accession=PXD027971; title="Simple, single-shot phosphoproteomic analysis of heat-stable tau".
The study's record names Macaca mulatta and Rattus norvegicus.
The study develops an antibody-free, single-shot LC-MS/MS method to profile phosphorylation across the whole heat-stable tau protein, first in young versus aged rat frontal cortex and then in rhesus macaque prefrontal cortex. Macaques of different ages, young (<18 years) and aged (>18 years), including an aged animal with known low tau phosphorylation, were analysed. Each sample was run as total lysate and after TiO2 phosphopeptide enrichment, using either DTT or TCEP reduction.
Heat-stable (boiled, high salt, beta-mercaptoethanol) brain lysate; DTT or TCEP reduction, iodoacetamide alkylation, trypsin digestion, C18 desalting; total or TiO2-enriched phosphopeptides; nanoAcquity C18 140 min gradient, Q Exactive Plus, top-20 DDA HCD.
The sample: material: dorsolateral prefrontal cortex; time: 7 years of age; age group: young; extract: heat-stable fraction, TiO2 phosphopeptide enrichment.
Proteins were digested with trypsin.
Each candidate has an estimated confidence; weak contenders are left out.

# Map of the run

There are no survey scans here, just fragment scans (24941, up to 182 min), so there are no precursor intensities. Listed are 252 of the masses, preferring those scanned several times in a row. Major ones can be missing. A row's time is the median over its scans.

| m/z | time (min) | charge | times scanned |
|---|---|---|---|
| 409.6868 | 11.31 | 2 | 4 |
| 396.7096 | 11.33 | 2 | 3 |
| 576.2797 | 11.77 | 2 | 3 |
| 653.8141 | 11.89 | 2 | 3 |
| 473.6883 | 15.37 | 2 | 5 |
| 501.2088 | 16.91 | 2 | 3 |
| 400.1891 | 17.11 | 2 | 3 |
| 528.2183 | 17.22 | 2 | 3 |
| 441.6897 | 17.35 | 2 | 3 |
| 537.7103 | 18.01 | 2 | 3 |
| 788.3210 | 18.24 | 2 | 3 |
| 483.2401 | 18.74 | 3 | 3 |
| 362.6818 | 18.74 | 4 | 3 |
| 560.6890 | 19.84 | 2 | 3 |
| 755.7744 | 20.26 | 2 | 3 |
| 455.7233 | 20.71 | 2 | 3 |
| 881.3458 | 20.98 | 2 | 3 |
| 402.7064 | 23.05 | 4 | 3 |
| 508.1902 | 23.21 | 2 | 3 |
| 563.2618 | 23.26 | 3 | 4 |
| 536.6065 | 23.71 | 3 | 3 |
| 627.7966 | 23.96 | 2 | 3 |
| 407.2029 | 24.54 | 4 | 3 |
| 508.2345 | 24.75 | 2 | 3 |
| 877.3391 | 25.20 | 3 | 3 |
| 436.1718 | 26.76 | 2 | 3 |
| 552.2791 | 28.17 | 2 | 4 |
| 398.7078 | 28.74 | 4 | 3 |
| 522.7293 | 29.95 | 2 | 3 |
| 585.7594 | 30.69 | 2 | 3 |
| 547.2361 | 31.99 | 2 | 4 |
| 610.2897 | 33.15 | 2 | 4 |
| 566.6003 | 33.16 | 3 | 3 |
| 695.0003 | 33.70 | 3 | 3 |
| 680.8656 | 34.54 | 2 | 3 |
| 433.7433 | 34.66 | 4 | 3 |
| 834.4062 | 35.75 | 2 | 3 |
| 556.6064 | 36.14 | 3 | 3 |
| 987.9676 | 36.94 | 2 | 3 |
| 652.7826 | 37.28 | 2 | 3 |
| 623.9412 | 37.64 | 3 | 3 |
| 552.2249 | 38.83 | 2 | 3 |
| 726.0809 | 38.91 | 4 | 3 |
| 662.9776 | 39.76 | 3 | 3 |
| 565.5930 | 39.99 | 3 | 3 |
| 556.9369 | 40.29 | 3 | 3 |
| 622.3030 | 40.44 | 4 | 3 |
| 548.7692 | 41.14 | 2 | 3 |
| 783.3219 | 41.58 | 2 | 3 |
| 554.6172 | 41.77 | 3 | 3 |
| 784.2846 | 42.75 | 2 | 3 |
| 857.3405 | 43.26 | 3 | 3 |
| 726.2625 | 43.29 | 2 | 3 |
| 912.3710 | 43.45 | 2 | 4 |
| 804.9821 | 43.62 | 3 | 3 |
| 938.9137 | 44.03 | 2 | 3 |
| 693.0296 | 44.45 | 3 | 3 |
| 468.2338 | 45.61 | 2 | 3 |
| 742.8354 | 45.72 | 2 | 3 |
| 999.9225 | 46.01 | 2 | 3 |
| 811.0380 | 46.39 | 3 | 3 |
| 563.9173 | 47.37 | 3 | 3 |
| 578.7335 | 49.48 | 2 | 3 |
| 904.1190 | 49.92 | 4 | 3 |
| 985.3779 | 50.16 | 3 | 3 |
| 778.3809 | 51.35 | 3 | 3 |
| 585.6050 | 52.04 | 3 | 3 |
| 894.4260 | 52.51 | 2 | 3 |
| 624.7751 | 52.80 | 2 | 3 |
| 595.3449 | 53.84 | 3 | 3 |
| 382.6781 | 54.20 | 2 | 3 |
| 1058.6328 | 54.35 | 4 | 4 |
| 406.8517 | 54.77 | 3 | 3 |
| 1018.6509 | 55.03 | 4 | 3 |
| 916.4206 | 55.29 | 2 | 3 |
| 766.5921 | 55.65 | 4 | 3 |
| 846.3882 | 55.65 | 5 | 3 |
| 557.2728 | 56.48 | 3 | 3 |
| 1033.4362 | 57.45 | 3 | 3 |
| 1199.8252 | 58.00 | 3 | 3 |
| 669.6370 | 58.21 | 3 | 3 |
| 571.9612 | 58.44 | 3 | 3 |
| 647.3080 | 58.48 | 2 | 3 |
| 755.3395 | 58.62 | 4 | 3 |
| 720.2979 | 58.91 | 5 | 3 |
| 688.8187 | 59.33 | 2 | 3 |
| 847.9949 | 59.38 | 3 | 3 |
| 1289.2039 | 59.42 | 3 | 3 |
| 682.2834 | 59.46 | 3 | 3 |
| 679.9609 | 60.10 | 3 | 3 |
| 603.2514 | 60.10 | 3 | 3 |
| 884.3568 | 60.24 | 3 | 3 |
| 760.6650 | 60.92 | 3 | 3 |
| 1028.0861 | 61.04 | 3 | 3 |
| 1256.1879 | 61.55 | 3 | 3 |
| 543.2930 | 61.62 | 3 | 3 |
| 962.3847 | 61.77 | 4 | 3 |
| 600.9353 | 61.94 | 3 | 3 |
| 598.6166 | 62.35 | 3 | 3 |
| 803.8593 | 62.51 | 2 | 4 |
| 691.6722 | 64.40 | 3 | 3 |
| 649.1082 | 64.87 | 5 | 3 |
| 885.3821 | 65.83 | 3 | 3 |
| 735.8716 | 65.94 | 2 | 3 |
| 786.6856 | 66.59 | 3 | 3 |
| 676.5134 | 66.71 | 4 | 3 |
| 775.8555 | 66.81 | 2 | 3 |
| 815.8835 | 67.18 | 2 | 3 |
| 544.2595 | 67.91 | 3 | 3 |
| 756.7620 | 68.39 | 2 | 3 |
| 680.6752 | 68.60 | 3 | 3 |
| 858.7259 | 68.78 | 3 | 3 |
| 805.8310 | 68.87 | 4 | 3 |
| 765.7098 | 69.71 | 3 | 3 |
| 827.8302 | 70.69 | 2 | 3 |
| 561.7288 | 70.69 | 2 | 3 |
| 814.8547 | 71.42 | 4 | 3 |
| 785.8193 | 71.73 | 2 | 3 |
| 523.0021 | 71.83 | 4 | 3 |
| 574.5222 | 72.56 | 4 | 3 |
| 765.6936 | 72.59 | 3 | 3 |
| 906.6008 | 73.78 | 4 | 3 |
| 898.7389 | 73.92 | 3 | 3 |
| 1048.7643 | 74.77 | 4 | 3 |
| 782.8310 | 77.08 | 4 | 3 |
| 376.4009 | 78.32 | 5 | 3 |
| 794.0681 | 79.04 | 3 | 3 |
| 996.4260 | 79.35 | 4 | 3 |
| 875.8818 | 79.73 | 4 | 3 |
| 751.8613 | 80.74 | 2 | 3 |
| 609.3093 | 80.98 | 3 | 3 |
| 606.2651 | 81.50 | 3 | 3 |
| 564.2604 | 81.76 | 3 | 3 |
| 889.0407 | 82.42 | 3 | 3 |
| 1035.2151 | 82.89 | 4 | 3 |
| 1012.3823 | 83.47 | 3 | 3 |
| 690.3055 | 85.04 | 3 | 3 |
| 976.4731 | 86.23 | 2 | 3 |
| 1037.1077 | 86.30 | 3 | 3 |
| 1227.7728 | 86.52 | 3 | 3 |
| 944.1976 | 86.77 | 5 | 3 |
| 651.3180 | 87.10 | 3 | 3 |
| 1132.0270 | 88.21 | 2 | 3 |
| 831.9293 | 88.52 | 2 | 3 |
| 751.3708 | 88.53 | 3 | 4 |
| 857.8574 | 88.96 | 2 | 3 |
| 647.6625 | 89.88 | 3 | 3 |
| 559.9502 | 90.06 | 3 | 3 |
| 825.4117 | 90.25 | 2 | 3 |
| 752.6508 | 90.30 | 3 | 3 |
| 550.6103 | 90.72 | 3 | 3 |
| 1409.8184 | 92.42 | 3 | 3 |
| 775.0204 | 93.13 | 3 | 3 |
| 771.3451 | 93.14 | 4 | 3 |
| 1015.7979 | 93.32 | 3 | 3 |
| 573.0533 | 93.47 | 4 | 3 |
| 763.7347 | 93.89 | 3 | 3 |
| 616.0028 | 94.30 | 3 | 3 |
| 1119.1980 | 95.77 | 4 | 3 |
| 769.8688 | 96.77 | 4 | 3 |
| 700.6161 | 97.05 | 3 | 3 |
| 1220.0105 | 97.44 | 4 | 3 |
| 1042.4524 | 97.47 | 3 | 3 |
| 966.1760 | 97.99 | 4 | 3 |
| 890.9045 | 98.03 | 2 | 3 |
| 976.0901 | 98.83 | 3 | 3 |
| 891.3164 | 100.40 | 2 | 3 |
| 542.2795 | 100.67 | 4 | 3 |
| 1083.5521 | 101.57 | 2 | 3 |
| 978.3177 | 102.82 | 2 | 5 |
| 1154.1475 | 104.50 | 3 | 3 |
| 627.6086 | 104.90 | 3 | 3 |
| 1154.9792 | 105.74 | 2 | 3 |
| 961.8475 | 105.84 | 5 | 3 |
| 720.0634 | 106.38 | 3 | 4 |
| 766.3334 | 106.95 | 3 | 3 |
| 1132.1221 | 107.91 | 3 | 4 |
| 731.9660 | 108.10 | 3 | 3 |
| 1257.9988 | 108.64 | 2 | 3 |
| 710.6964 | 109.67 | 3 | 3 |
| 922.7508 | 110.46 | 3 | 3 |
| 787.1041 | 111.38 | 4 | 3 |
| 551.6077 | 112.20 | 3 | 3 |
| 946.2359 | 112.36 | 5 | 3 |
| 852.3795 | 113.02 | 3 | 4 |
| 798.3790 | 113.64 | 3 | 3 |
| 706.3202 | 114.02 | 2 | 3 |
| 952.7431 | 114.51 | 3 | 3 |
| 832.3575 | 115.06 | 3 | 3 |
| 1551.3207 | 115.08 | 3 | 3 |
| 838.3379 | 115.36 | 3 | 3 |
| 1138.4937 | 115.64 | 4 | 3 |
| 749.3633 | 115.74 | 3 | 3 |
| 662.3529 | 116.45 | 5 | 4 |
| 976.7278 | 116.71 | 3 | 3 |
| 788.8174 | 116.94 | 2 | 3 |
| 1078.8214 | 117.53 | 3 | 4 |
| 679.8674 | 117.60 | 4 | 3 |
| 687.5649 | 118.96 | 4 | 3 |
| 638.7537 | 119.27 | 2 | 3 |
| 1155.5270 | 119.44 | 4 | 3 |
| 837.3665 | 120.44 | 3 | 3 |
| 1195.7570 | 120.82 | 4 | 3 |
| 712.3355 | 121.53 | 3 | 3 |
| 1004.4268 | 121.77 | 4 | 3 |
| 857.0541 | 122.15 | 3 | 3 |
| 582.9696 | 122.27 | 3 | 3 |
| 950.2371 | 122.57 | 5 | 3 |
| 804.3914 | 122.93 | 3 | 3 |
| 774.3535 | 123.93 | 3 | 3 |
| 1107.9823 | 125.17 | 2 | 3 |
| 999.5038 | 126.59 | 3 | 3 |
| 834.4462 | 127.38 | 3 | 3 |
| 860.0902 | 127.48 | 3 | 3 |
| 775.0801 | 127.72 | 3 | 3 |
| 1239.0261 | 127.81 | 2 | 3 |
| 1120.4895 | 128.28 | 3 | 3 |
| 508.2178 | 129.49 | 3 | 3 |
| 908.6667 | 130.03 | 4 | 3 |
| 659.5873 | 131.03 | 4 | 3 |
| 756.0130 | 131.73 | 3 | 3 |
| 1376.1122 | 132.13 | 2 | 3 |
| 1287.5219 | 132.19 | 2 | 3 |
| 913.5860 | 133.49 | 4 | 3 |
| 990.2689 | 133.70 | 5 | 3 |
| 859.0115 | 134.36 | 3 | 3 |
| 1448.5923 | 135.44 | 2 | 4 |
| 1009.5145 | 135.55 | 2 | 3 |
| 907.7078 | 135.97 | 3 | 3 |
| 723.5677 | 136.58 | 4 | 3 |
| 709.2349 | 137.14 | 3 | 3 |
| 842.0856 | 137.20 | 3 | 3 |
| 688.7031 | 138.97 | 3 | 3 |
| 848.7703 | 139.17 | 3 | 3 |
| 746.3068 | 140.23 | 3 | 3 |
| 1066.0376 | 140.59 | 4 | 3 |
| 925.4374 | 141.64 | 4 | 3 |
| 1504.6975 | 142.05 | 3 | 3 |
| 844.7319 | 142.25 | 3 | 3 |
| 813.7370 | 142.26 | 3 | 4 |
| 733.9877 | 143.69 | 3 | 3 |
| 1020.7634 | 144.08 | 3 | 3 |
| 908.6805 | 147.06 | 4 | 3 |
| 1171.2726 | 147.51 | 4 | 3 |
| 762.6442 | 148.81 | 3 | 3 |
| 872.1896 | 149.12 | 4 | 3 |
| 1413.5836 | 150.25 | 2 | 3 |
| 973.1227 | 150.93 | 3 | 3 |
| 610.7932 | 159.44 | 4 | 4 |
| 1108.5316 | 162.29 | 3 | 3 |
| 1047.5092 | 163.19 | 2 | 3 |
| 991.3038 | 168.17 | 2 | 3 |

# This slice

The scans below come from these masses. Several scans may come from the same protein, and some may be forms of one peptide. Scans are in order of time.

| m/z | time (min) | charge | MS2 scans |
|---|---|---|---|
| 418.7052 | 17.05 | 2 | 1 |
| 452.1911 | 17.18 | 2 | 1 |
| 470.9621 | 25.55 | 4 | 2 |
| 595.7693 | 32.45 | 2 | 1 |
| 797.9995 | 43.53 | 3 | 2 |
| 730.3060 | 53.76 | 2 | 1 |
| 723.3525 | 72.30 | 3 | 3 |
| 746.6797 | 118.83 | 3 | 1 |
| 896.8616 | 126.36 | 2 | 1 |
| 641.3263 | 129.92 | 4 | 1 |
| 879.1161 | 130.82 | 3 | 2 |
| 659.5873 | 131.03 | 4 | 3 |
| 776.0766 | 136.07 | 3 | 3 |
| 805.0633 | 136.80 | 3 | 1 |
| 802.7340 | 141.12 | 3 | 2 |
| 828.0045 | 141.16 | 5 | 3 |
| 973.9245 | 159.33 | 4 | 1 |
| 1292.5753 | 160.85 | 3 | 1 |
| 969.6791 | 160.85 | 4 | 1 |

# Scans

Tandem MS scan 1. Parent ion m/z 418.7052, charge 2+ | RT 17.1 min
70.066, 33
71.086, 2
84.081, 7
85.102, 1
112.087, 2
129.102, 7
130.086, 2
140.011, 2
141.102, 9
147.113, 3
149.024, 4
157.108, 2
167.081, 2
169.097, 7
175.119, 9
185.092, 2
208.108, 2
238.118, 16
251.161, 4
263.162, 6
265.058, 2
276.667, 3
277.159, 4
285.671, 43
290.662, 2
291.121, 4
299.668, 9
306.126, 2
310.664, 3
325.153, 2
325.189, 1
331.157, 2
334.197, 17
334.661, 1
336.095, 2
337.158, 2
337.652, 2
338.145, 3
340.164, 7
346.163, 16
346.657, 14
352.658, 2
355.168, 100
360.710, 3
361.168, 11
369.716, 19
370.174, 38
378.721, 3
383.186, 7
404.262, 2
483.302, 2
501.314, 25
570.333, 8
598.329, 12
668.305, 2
Interpreted peaks: 175.12 y1+ | 404.26 y3+ | 501.31 y4+ | 251.16 y4++ | 334.66 y5++ | 383.19 y6++ | 169.10 b2+ | 336.10 b3+ | 157.11 y1-H2O+ | 483.30 y4-H2O+ | 570.33 y5-H3PO4+ | 285.67 y5-H3PO4++ | 334.20 y6-H3PO4++ | 238.12 b3-H3PO4+ | 141.10 a2+ | 369.72 p-H3PO4++ | 265.06 int PS(+79.97) | 70.07 imm. P | 84.08 imm. K-NH3 | 112.09 imm. R-NH3
Likeliest peptide: APS(+79.97)PTKR - confident, 99%
Protein: RNA-binding protein with serine-rich domain 1 (Rnps1, Q6AYK1, Rattus norvegicus)

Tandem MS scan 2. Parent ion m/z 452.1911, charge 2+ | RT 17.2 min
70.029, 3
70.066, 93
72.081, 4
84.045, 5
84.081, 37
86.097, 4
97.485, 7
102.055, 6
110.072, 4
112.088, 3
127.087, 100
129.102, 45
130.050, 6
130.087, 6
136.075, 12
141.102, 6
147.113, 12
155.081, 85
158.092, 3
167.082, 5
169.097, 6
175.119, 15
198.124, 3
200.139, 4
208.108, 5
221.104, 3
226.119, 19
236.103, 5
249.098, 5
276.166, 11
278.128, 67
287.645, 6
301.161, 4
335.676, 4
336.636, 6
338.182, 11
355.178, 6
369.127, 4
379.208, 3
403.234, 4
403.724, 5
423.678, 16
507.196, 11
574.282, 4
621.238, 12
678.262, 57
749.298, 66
Interpreted peaks: 175.12 y1+ | 278.13 y2+ | 507.20 y4+ | 621.24 y5+ | 678.26 y6+ | 749.30 y7+ | 423.68 y8++ | 155.08 b2+ | 226.12 b3+ | 158.09 y1-NH3+ | 208.11 b3-H2O+ | 127.09 a2+ | 198.12 a3+ | 141.10 int PA-CO | 169.10 int PA | 70.07 imm. P | 112.09 imm. R-NH3
Likeliest peptide: GPAGNNDCR - confident, 99%
Protein: Serine/arginine-rich splicing factor 1 (Srsf1, A0A8I6GMR8, Rattus norvegicus)

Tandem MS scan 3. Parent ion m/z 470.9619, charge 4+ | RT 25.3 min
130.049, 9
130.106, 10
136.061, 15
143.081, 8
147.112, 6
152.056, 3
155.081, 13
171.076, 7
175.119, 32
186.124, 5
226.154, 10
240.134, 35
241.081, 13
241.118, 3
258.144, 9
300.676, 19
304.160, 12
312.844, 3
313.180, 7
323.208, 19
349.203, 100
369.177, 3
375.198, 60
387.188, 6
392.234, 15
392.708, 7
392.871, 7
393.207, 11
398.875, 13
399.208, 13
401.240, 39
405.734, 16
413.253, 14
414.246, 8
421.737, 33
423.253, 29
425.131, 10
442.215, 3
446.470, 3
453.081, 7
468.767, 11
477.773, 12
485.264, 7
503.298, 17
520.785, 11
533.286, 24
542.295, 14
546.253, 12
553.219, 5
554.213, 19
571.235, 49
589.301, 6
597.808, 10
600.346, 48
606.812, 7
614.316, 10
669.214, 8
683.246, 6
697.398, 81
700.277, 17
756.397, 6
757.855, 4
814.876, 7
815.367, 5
Interpreted peaks: 175.12 y1+ | 304.16 y2+ | 375.20 y3+ | 503.30 y4+ | 600.35 y5+ | 300.68 y5++ | 697.40 y6+ | 349.20 y6++ | 413.25 y7++ | 477.77 y8++ | 542.30 y9++ | 606.81 y10++ | 258.14 b2+ | 387.19 b3+ | 669.21 b5+ | 468.77 y8-H2O++ | 533.29 y9-H2O++ | 597.81 y10-H2O++ | 240.13 b2-H2O+ | 241.12 b2-NH3+ | 369.18 b3-H2O+ | 571.24 b5-H3PO4+ | 700.28 b6-H3PO4+ | 446.47 p-H3PO4++++ | 226.15 int KP | 323.21 int KPP
Likeliest peptide: KEES(+79.97)DEEEKPPKAER - confident, 99%
Protein: Tankyrase 1-binding protein C-terminal domain-containing protein (EGK_02883, G7N3G3)

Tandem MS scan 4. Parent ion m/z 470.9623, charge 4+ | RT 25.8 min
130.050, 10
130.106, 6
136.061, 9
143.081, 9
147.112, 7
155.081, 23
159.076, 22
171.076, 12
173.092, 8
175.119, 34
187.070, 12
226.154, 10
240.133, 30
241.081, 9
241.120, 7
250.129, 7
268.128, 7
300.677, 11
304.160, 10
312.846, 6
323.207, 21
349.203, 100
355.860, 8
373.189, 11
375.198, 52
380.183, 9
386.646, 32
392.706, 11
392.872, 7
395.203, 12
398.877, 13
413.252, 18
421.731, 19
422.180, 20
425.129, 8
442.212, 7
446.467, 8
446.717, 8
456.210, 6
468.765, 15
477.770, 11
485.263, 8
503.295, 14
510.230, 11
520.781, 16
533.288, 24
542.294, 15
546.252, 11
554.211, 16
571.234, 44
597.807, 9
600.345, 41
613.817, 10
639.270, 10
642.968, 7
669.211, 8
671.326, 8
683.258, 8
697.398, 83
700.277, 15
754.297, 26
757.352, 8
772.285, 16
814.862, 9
The same precursor as scan 3. Shared peaks include scan 3's y4+, y5+, y5++, y6+, y6++, y7++, y8++ and y9++.
Interpreted peaks: 175.12 y1+ | 304.16 y2+ | 375.20 y3+ | 503.30 y4+ | 600.35 y5+ | 300.68 y5++ | 697.40 y6+ | 349.20 y6++ | 413.25 y7++ | 477.77 y8++ | 542.29 y9++ | 669.21 b5+ | 468.77 y8-H2O++ | 533.29 y9-H2O++ | 597.81 y10-H2O++ | 240.13 b2-H2O+ | 241.12 b2-NH3+ | 456.21 b4-H3PO4+ | 571.23 b5-H3PO4+ | 700.28 b6-H3PO4+ | 446.47 p-H3PO4++++ | 226.15 int KP | 323.21 int KPP | 446.72 p-H3PO4++++ isotope
Likeliest peptide: KEES(+79.97)DEEEKPPKAER - confident, 99%
Protein: Tankyrase 1-binding protein C-terminal domain-containing protein (EGK_02883, G7N3G3)

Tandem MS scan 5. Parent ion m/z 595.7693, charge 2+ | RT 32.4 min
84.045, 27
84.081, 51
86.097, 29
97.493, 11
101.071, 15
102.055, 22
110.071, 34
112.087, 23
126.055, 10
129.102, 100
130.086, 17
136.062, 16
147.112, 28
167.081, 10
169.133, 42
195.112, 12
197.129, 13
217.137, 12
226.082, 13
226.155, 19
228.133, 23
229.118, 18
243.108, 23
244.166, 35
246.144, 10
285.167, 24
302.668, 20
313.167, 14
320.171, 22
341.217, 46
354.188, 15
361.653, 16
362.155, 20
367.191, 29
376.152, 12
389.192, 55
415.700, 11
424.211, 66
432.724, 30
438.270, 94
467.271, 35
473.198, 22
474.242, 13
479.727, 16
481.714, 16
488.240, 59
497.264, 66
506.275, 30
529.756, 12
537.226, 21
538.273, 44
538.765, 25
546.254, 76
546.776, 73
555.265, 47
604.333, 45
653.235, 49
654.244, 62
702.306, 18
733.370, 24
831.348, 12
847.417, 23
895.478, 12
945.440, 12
Interpreted peaks: 246.14 y2+ | 285.17 b2+ | 702.31 b5+ | 831.35 b6+ | 473.20 b7++ | 537.23 b8++ | 228.13 y2-H2O+ | 229.12 y2-NH3+ | 354.19 b3-H3PO4+ | 467.27 b4-H3PO4+ | 604.33 b5-H3PO4+ | 302.67 b5-H3PO4++ | 733.37 b6-H3PO4+ | 367.19 b6-H3PO4++ | 847.42 b7-H3PO4+ | 424.21 b7-H3PO4++ | 488.24 b8-H3PO4++ | 546.78 p-H3PO4++ | 84.05 imm. E-H2O | 86.10 imm. L/I | 101.07 imm. Q | 102.06 imm. E | 110.07 imm. H | 112.09 imm. R-NH3
Likeliest peptide: RQS(+79.97)LHENQV - confident, 99%
Protein: Tankyrase 1-binding protein C-terminal domain-containing protein (EGK_02883, G7N3G3)

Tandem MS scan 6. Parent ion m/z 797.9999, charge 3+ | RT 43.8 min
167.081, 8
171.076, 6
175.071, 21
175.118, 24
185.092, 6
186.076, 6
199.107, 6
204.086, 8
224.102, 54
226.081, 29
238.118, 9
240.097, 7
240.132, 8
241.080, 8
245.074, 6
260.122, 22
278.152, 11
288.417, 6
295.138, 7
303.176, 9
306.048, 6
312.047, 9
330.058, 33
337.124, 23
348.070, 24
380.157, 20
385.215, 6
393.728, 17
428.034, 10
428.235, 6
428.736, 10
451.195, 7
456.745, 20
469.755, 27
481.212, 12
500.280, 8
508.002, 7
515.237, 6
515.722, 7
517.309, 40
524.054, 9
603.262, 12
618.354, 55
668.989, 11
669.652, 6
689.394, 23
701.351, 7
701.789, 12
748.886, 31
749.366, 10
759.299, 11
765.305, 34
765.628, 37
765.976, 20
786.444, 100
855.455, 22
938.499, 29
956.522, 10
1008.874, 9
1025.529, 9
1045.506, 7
Interpreted peaks: 175.12 y1+ | 303.18 y2+ | 517.31 y4+ | 618.35 y5+ | 689.39 y6+ | 786.44 y7+ | 393.73 y7++ | 175.07 b2+ | 500.28 y4-NH3+ | 385.22 y7-NH3++ | 428.24 y8-H3PO4++ | 956.52 y9-H3PO4+
Likeliest peptide: SSS(+79.97)PGAGGGHSTSTSTS(+79.97)PATTLQR - unlikely, 30%; else SSSPGAGGGHSTS(+79.97)TSTS(+79.97)PATTLQR - unlikely, 15%; else SSSPGAGGGHSTSTS(+79.97)TS(+79.97)PATTLQR - unlikely, 10%; else SSSPGAGGGHS(+79.97)TSTSTS(+79.97)PATTLQR - unlikely, 10%; else anything else - unlikely, 35%
Localization is not certain.
Protein: IQ motif and Sec7 domain ArfGEF 2 (IQSEC2, A0A1D5QE91), if the peptide is right

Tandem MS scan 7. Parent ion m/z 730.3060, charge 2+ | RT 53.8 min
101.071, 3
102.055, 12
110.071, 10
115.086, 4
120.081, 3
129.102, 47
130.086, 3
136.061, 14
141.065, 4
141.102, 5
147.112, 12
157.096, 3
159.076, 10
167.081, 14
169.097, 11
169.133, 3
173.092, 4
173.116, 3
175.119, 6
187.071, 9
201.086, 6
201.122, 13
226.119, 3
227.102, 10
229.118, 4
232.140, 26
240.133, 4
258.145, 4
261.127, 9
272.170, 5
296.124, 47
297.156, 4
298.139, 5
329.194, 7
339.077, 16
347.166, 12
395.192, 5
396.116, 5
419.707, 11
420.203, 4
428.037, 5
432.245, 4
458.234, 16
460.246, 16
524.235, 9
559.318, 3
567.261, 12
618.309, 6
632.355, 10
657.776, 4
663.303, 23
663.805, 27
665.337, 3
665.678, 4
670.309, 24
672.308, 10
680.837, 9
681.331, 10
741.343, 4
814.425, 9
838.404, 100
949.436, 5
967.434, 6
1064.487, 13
Interpreted peaks: 175.12 y1+ | 272.17 y2+ | 329.19 y3+ | 458.23 y4+ | 670.31 y6+ | 741.34 y7+ | 838.40 y8+ | 419.71 y8++ | 967.43 y9+ | 1064.49 y10+ | 229.12 b2+ | 396.12 b3+ | 949.44 y9-H2O+ | 567.26 y11-H3PO4++ | 298.14 b3-H3PO4+ | 395.19 b4-H3PO4+ | 524.24 b5-H3PO4+ | 201.12 a2+ | 681.33 p-H3PO4++ | 102.06 imm. E
Likeliest peptide: DLS(+79.97)PEPAPDEGPR - confident, 99%
Protein: Bromo adjacent homology domain containing 1 (BAHD1, A0A5F8A2U5)

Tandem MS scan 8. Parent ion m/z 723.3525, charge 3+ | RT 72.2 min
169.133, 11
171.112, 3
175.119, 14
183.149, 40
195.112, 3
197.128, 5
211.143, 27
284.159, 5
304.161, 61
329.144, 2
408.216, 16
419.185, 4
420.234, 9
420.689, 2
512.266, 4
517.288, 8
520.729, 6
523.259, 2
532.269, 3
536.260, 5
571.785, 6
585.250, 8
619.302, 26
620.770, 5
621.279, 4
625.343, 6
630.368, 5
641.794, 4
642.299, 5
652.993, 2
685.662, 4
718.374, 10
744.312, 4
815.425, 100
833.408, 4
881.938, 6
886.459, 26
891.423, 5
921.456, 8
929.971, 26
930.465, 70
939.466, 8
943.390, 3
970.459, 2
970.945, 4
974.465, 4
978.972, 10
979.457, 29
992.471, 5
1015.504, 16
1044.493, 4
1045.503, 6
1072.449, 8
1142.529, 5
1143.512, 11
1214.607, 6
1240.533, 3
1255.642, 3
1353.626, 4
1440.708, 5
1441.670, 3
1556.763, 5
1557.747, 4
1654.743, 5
Interpreted peaks: nothing assigned
Likeliest peptide: no reliable match

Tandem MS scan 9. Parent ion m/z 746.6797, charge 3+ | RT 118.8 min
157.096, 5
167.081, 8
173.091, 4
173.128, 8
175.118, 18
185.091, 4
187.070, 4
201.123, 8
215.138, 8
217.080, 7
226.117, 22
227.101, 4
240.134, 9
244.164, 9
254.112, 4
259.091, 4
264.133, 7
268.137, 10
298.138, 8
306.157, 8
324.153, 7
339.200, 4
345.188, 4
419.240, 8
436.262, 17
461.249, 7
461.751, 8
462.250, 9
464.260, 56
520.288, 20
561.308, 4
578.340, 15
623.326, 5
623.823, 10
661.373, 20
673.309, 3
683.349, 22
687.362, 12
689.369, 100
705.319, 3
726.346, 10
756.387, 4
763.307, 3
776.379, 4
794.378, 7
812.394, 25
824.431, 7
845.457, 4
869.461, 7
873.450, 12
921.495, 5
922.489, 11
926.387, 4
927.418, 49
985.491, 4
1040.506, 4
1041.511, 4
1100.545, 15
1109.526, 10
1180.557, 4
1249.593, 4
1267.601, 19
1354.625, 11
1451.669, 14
Interpreted peaks: 175.12 y1+ | 306.16 y2+ | 419.24 y3+ | 520.29 y4+ | 683.35 y5+ | 812.39 y6+ | 927.42 y7+ | 1040.51 y8+ | 268.14 b2+ | 464.26 b4+ | 561.31 b5+ | 689.37 b6+ | 345.19 b6++ | 873.45 b8+ | 794.38 y6-H2O+ | 1109.53 y9-H3PO4+ | 1180.56 y10-H3PO4+ | 1267.60 y11-H3PO4+ | 1354.63 y12-H3PO4+ | 1451.67 y13-H3PO4+ | 726.35 y13-H3PO4++ | 1100.55 b11-H3PO4+ | 436.26 a4+ | 661.37 a6+ | 845.46 a8+ | 157.10 int PS-CO | 167.08 int PS-H2O | 185.09 int PS | 215.14 int TL | 226.12 int PQ | 1041.51 y8+ isotope
Likeliest peptide: (-17.03)-QRPVPQPSSAS(+79.97)LDEYTLMR - probable, 85%; else (-17.03)-QRPVPQPSS(+79.97)ASLDEYTLMR - unlikely, 15%
Localization is not certain.
Protein: Insulin receptor substrate 2 (IRS2, F7DE94)

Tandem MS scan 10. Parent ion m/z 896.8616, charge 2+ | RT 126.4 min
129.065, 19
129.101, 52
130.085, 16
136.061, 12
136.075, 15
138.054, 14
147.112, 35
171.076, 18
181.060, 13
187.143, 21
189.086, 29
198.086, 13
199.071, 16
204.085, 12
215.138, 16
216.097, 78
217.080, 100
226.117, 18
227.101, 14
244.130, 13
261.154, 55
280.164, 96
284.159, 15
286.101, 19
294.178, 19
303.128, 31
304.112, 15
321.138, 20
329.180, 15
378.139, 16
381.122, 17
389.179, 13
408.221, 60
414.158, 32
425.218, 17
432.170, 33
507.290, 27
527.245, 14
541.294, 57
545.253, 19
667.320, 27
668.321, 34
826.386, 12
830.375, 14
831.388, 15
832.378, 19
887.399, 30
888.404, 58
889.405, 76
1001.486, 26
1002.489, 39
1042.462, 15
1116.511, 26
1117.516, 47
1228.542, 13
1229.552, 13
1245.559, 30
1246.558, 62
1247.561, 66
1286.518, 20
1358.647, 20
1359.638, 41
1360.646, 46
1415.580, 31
Interpreted peaks: 147.11 y1+ | 294.18 y2+ | 425.22 y3+ | 826.39 y6+ | 1042.46 y8+ | 1286.52 y10+ | 1415.58 y11+ | 378.14 b3+ | 129.10 y1-H2O+ | 130.09 y1-NH3+ | 280.16 b3-H3PO4+
Likeliest peptide: S(+79.97)PLEDETDNTWMFK - probable, 90%
Protein: Tankyrase 1-binding protein C-terminal domain-containing protein (EGK_02883, G7N3G3)

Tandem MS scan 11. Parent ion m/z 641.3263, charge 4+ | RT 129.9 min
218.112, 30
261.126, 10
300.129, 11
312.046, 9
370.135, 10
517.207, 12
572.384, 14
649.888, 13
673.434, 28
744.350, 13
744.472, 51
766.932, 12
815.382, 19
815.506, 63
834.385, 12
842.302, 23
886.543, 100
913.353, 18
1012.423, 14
Interpreted peaks: 572.38 y5+ | 673.43 y6+ | 744.47 y7+ | 815.51 y8+ | 886.54 y9+ | 649.89 y14++ | 766.93 y16++ | 913.35 b9-H2O+ | 1012.42 b10-H2O+ | 300.13 int GAGN
Likeliest peptide: EQAS(+79.97)HLGGAVFSGAGNIAAATGLVKR - probable, 90%
Protein: Beta-synuclein (EGK_17180, A0A8J8Y699)

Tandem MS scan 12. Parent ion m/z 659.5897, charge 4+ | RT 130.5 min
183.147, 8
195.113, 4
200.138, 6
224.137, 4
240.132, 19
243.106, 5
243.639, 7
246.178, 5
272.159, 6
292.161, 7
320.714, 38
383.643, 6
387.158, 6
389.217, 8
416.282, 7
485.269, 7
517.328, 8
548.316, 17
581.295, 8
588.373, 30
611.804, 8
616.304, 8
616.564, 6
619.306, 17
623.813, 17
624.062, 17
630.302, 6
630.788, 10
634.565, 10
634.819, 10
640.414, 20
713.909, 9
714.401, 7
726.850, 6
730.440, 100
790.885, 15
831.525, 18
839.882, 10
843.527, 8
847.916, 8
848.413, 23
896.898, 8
Interpreted peaks: 246.18 y2+ | 416.28 y4+ | 517.33 y5+ | 588.37 y6+ | 730.44 y8+ | 843.53 y9+ | 630.30 b12++ | 839.88 b17++ | 896.90 b18++ | 581.30 b12-H3PO4++ | 726.85 b15-H3PO4++ | 790.89 b17-H3PO4++ | 847.92 b18-H3PO4++ | 243.11 int AGN | 272.16 int TGL
Likeliest peptide: TKEQAS(+79.97)HLGGAVFSGAGNIAAATGLVK - possible, 55%; else T(+79.97)KEQASHLGGAVFSGAGNIAAATGLVK - unlikely, 25%; else TKEQASHLGGAVFS(+79.97)GAGNIAAATGLVK - unlikely, 10%
Localization is not certain.
Protein: Beta-synuclein (EGK_17180, A0A8J8Y699)

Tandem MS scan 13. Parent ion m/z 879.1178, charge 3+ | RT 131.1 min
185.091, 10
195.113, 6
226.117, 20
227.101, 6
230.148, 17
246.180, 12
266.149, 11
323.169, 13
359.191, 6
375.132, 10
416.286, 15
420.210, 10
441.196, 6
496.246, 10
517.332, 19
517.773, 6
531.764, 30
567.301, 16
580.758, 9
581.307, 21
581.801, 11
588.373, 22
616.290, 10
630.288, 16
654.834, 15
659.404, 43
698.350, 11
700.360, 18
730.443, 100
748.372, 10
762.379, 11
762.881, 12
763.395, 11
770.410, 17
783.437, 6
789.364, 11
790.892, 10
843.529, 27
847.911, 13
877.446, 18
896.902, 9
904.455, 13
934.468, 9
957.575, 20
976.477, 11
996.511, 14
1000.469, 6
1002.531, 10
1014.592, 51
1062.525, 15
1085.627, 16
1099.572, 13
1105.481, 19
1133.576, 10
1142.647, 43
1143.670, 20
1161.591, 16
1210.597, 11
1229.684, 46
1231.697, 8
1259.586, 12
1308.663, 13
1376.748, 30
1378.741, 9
Interpreted peaks: 246.18 y2+ | 416.29 y4+ | 517.33 y5+ | 588.37 y6+ | 659.40 y7+ | 730.44 y8+ | 843.53 y9+ | 957.58 y10+ | 1014.59 y11+ | 1085.63 y12+ | 1142.65 y13+ | 1229.68 y14+ | 1376.75 y15+ | 230.15 b2+ | 359.19 b3+ | 580.76 b11++ | 1259.59 b12+ | 630.29 b12++ | 896.90 b18++ | 877.45 b8-H3PO4+ | 934.47 b9-H3PO4+ | 496.25 b10-H3PO4++ | 1062.53 b11-H3PO4+ | 531.76 b11-H3PO4++ | 1161.59 b12-H3PO4+ | 581.31 b12-H3PO4++ | 1308.66 b13-H3PO4+ | 654.83 b13-H3PO4++ | 698.35 b14-H3PO4++ | 762.38 b16-H3PO4++ | 790.89 b17-H3PO4++ | 847.91 b18-H3PO4++ | 904.46 b19-H3PO4++ | 762.88 b16-H3PO4++ isotope
Likeliest peptide: TKEQAS(+79.97)HLGGAVFSGAGNIAAATGLVK - probable, 90%
Protein: Beta-synuclein (EGK_17180, A0A8J8Y699)

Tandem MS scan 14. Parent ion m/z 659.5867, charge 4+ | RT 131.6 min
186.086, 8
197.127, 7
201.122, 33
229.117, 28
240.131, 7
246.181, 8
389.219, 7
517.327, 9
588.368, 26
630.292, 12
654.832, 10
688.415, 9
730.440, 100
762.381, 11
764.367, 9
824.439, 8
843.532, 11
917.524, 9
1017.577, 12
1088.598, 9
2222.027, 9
The same neutral mass as scan 13, at another charge. Shared peaks include that scan's b12++, y2+, y5+, y6+, y8+ and y9+.
Interpreted peaks: 246.18 y2+ | 517.33 y5+ | 588.37 y6+ | 730.44 y8+ | 843.53 y9+ | 630.29 b12++ | 764.37 b7-H3PO4+ | 654.83 b13-H3PO4++ | 762.38 b16-H3PO4++ | 186.09 int GGA
Likeliest peptide: TKEQAS(+79.97)HLGGAVFSGAGNIAAATGLVK - likely, 65%; else T(+79.97)KEQASHLGGAVFSGAGNIAAATGLVK - unlikely, 25%
Localization is not certain.
Protein: Beta-synuclein (EGK_17180, A0A8J8Y699)

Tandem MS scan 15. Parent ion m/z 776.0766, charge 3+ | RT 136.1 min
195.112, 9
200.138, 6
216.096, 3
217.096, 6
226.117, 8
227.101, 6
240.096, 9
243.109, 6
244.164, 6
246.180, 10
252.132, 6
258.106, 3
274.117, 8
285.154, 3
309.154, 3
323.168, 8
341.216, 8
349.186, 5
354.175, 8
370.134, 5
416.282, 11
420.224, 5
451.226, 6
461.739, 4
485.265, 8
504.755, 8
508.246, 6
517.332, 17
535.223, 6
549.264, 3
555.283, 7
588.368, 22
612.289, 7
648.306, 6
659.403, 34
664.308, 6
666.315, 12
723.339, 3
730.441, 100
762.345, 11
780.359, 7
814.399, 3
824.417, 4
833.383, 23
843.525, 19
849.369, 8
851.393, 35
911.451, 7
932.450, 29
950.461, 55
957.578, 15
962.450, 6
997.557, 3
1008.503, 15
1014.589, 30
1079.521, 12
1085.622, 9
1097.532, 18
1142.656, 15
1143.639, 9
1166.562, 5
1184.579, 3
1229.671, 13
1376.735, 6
Compared with scan 13, this peptide measures about 309.12 Da lighter. Shared peaks include scan 13's y8+, y9+, y10+, y11+, y12+, y13+, y14+ and y15+. Moved by the same mass: scan 13's b12+ to 950.46 (b10+ here).
Interpreted peaks: 246.18 y2+ | 416.28 y4+ | 517.33 y5+ | 588.37 y6+ | 659.40 y7+ | 730.44 y8+ | 843.53 y9+ | 957.58 y10+ | 1014.59 y11+ | 1085.62 y12+ | 1142.66 y13+ | 1229.67 y14+ | 1376.74 y15+ | 258.11 b2+ | 666.32 b6+ | 723.34 b7+ | 780.36 b8+ | 851.39 b9+ | 950.46 b10+ | 1097.53 b11+ | 549.26 b11++ | 997.56 y11-NH3+ | 240.10 b2-H2O+ | 535.22 b5-H2O+ | 648.31 b6-H2O+ | 762.35 b8-H2O+ | 833.38 b9-H2O+ | 932.45 b10-H2O+ | 1079.52 b11-H2O+ | 1166.56 b12-H2O+ | 612.29 b13-H2O++ | 216.10 int SGA | 243.11 int AGN | 285.15 int GNI
Likeliest peptide: EQASHLGGAVFSGAGNIAAATGLVK - confident, 99%
Protein: Beta-synuclein (EGK_17180, A0A8J8Y699)

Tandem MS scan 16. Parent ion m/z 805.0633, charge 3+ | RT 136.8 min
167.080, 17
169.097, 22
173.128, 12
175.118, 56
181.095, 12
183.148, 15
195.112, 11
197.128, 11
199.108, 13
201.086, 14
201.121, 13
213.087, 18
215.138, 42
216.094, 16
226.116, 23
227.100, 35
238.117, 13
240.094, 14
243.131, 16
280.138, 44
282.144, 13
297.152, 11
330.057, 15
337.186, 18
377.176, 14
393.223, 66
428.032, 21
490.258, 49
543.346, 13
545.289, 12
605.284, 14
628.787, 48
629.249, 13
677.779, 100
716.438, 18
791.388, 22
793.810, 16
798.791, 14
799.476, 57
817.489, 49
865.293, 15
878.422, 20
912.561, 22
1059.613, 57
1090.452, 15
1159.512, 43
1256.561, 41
Interpreted peaks: 175.12 y1+ | 377.18 y3+ | 490.26 y4+ | 605.28 y5+ | 791.39 y7+ | 878.42 y8+ | 629.25 y11++ | 677.78 y12++ | 280.14 b3+ | 393.22 b4+ | 716.44 b7+ | 817.49 b8+ | 1059.61 b10+ | 1159.51 y11-H3PO4+ | 1256.56 y12-H3PO4+ | 628.79 y12-H3PO4++ | 799.48 b8-H2O+ | 912.56 b9-H2O+ | 173.13 int LS-CO | 195.11 int PP | 197.13 int LT-H2O | 199.11 int EP-CO | 201.12 int LS | 215.14 int LT | 227.10 int EP | 243.13 int IE
Likeliest peptide: AAHLPLLTIEPPS(+79.97)DSSVDLSDR - probable, 85%; else AAHLPLLTIEPPSDS(+79.97)SVDLSDR - unlikely, 10%
Localization is not certain.
Protein: IQ motif and Sec7 domain ArfGEF 2 (IQSEC2, A0A1D5QE91)

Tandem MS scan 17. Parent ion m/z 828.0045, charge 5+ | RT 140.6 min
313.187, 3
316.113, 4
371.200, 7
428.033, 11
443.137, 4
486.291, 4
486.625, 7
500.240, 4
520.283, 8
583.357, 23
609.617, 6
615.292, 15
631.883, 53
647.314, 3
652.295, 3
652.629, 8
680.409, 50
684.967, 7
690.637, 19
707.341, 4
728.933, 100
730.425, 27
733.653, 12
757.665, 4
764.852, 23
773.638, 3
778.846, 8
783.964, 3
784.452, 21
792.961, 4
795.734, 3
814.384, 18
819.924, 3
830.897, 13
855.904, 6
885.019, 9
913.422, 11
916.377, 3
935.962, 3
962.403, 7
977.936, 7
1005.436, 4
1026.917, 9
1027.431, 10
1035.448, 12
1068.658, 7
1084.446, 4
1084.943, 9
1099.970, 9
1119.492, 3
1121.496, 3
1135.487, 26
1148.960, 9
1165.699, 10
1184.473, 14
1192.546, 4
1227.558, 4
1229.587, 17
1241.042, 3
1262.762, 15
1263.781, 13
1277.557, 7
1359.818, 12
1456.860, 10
Interpreted peaks: nothing assigned
Likeliest peptide: no peptide assigned

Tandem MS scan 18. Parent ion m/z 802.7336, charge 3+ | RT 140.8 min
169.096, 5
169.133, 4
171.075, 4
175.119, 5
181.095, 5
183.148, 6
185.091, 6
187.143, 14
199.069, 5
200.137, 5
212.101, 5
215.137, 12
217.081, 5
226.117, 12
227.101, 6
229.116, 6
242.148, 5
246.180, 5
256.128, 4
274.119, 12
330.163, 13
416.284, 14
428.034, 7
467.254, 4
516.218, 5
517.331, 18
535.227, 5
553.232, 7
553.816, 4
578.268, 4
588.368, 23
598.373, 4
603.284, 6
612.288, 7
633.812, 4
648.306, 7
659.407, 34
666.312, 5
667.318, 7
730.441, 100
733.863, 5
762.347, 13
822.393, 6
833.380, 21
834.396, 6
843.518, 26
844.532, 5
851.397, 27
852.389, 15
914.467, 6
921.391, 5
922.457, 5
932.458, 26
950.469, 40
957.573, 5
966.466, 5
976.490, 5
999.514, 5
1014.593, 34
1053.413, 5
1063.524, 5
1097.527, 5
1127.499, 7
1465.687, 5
Relative to scan 15, this peptide measures about 79.97 Da heavier. Shared peaks include scan 15's y4+, y5+, y6+, y7+, y8+, y9+, y10+ and y11+.
Interpreted peaks: 246.18 y2+ | 416.28 y4+ | 517.33 y5+ | 588.37 y6+ | 659.41 y7+ | 730.44 y8+ | 843.52 y9+ | 957.57 y10+ | 1014.59 y11+ | 553.23 b5+ | 666.31 b6+ | 851.40 b9+ | 950.47 b10+ | 1097.53 b11+ | 200.14 y4-NH3++ | 535.23 b5-H2O+ | 648.31 b6-H2O+ | 762.35 b8-H2O+ | 833.38 b9-H2O+ | 932.46 b10-H2O+ | 612.29 b13-H3PO4++ | 1465.69 b16-H3PO4+
Likeliest peptide: EQASHLGGAVFS(+79.97)GAGNIAAATGLVK - confident, 99%
Protein: Beta-synuclein (EGK_17180, A0A8J8Y699)

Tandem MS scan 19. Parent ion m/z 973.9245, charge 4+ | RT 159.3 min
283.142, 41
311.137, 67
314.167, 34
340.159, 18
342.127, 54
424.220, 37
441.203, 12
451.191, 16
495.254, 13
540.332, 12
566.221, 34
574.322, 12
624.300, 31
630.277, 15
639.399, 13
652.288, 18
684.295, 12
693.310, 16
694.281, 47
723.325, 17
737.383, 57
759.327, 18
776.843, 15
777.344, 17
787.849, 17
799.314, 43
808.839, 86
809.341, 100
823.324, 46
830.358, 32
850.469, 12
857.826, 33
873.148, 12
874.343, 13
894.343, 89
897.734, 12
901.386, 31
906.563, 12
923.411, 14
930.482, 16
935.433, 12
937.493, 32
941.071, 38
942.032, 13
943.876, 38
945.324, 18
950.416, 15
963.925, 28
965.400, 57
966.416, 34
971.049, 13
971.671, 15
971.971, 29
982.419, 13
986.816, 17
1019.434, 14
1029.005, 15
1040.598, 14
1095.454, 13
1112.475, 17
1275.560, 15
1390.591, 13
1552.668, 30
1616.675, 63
Interpreted peaks: 451.19 y3+ | 566.22 y4+ | 694.28 y5+ | 823.32 y6+ | 894.34 y7+ | 965.40 y8+ | 857.83 y14++ | 311.14 b2+ | 424.22 b3+ | 495.25 b4+ | 624.30 b5+ | 737.38 b6+ | 850.47 b7+ | 937.49 b8+ | 630.28 y5-CH4SO+ | 759.33 y6-CH4SO+ | 830.36 y7-CH4SO+ | 1275.56 y11-H3PO4+ | 1390.59 y12-H3PO4+ | 1616.68 y14-H3PO4+ | 808.84 y14-H3PO4++ | 283.14 a2+ | 314.17 int LAE | 340.16 int PNQ | 342.13 int PED | 684.30 int PNQTEN | 809.34 y14-H3PO4++ isotope
Likeliest peptide: YFLAELLSEPNQTENDALEPEDLS(+79.97)QAAEQDEM(+15.99)R isolated at M+1 - likely, 65%; else YFLAELLSEPNQTEN(+0.98)DALEPEDLS(+79.97)QAAEQDEM(+15.99)R - unlikely, 10%; else YFLAELLSEPN(+0.98)QTENDALEPEDLS(+79.97)QAAEQDEM(+15.99)R - unlikely, 10%; else anything else - unlikely, 15%
Either deamidation, or the instrument picked a heavier isotope.
Protein: Somatostatin (SST, F6TGD4)

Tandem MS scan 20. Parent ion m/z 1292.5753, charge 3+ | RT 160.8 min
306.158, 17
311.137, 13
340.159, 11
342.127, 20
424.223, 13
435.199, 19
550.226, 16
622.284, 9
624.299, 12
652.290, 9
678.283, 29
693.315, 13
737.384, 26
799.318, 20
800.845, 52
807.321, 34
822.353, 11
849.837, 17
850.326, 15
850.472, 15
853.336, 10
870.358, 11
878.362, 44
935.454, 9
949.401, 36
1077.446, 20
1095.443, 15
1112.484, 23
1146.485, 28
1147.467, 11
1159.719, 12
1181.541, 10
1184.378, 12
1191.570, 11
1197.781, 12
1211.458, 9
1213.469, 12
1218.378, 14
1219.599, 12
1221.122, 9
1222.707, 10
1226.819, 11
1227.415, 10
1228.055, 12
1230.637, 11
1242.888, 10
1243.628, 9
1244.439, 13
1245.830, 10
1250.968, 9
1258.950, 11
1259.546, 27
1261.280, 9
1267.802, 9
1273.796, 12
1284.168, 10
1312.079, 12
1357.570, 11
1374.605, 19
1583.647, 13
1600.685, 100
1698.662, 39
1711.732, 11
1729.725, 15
Interpreted peaks: 306.16 y2+ | 435.20 y3+ | 550.23 y4+ | 678.28 y5+ | 807.32 y6+ | 878.36 y7+ | 949.40 y8+ | 1077.45 y9+ | 1244.44 y10+ | 1698.66 y14+ | 849.84 y14++ | 311.14 b2+ | 424.22 b3+ | 624.30 b5+ | 737.38 b6+ | 850.47 b7+ | 1146.49 y10-H3PO4+ | 1227.42 y10-NH3+ | 1259.55 y11-H3PO4+ | 1374.61 y12-H3PO4+ | 1600.69 y14-H3PO4+ | 800.85 y14-H3PO4++ | 1729.73 y15-H3PO4+ | 340.16 int PNQ | 342.13 int PED
Likeliest peptide: YFLAELLSEPNQTENDALEPEDLS(+79.97)QAAEQDEMR - probable, 90%
Protein: Somatostatin (SST, F6TGD4)

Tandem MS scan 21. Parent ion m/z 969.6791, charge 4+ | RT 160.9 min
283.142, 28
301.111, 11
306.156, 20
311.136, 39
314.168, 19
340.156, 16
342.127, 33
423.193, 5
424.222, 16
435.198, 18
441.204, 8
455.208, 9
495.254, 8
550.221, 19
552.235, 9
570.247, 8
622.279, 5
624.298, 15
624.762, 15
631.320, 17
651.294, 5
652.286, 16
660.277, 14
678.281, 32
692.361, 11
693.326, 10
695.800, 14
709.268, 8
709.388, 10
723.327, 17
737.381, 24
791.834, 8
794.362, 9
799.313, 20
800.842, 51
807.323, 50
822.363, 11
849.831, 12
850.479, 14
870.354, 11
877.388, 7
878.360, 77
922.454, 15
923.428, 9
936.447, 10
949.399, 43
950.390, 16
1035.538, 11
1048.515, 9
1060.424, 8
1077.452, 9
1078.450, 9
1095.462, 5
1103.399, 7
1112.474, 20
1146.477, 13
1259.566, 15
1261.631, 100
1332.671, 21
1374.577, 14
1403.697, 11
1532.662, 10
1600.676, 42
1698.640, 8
Same neutral mass as scan 20, in a different charge state and at about the same time. The peaks in common include scan 20's y4+, y5+, y6+, y7+, y8+, y9+, y14+ and y14++.
Interpreted peaks: 306.16 y2+ | 435.20 y3+ | 550.22 y4+ | 678.28 y5+ | 807.32 y6+ | 878.36 y7+ | 949.40 y8+ | 1077.45 y9+ | 1698.64 y14+ | 849.83 y14++ | 311.14 b2+ | 424.22 b3+ | 495.25 b4+ | 624.30 b5+ | 737.38 b6+ | 660.28 y5-H2O+ | 1060.42 y9-NH3+ | 1146.48 y10-H3PO4+ | 1259.57 y11-H3PO4+ | 1374.58 y12-H3PO4+ | 1600.68 y14-H3PO4+ | 800.84 y14-H3PO4++ | 283.14 a2+ | 709.39 a6+ | 301.11 int NDA | 314.17 int LAE | 340.16 int PNQ | 342.13 int PED | 441.20 int PNQT | 455.21 int PEDL | 570.25 int PNQTE | 1078.45 y9+ isotope
Likeliest peptide: YFLAELLSEPNQTENDALEPEDLS(+79.97)QAAEQDEMR - confident, 99%
Protein: Somatostatin (SST, F6TGD4)

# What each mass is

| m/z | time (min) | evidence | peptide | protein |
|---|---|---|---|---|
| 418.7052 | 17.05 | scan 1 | APS(+79.97)PTKR | Rnps1 |
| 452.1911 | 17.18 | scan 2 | GPAGNNDCR | Srsf1 |
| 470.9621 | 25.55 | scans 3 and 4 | KEES(+79.97)DEEEKPPKAER | Tankyrase 1-binding protein C-terminal domain-containing protein (G7N3G3) |
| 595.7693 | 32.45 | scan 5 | RQS(+79.97)LHENQV | Tankyrase 1-binding protein C-terminal domain-containing protein (G7N3G3) |
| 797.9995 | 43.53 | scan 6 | SSS(+79.97)PGAGGGHSTSTSTS(+79.97)PATTLQR (only a guess) | IQSEC2, if the peptide is right |
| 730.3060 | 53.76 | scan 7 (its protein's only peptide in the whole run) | DLS(+79.97)PEPAPDEGPR | BAHD1 (rests on one peptide) |
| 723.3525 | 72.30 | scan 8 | unknown | - |
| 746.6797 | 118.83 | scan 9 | (-17.03)-QRPVPQPSSAS(+79.97)LDEYTLMR (site uncertain) | IRS2 |
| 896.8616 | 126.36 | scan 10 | S(+79.97)PLEDETDNTWMFK | Tankyrase 1-binding protein C-terminal domain-containing protein (G7N3G3) |
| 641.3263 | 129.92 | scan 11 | EQAS(+79.97)HLGGAVFSGAGNIAAATGLVKR | Beta-synuclein (A0A8J8Y699) |
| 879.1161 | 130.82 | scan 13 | TKEQAS(+79.97)HLGGAVFSGAGNIAAATGLVK | Beta-synuclein (A0A8J8Y699) |
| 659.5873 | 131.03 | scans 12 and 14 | TKEQAS(+79.97)HLGGAVFSGAGNIAAATGLVK (site uncertain) | Beta-synuclein (A0A8J8Y699) |
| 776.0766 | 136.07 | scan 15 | EQASHLGGAVFSGAGNIAAATGLVK | Beta-synuclein (A0A8J8Y699) |
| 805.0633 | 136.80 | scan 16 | AAHLPLLTIEPPS(+79.97)DSSVDLSDR (site uncertain) | IQSEC2 |
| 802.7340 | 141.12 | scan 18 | EQASHLGGAVFS(+79.97)GAGNIAAATGLVK | Beta-synuclein (A0A8J8Y699) |
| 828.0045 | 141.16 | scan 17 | unknown | - |
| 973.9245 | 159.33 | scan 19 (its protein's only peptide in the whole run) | YFLAELLSEPNQTENDALEPEDLS(+79.97)QAAEQDEM(+15.99)R isolated at M+1 (uncertain) | SST (rests on one peptide) |
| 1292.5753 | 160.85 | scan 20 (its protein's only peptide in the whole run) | YFLAELLSEPNQTENDALEPEDLS(+79.97)QAAEQDEMR | SST (rests on one peptide) |
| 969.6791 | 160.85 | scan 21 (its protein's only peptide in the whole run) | YFLAELLSEPNQTENDALEPEDLS(+79.97)QAAEQDEMR | SST (rests on one peptide) |

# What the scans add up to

- Scans 3, 4, 5 and 10: 3 peptides of Tankyrase 1-binding protein C-terminal domain-containing protein (EGK_02883, G7N3G3). These scans cover residues 1677-1690, 1700-1714 and 1800-1808 of its 1808 residues.
- Scans 11, 12, 13, 14, 15 and 18: 3 peptides of Beta-synuclein (EGK_17180, A0A8J8Y699). These scans cover residues 59-86 of its 134 residues.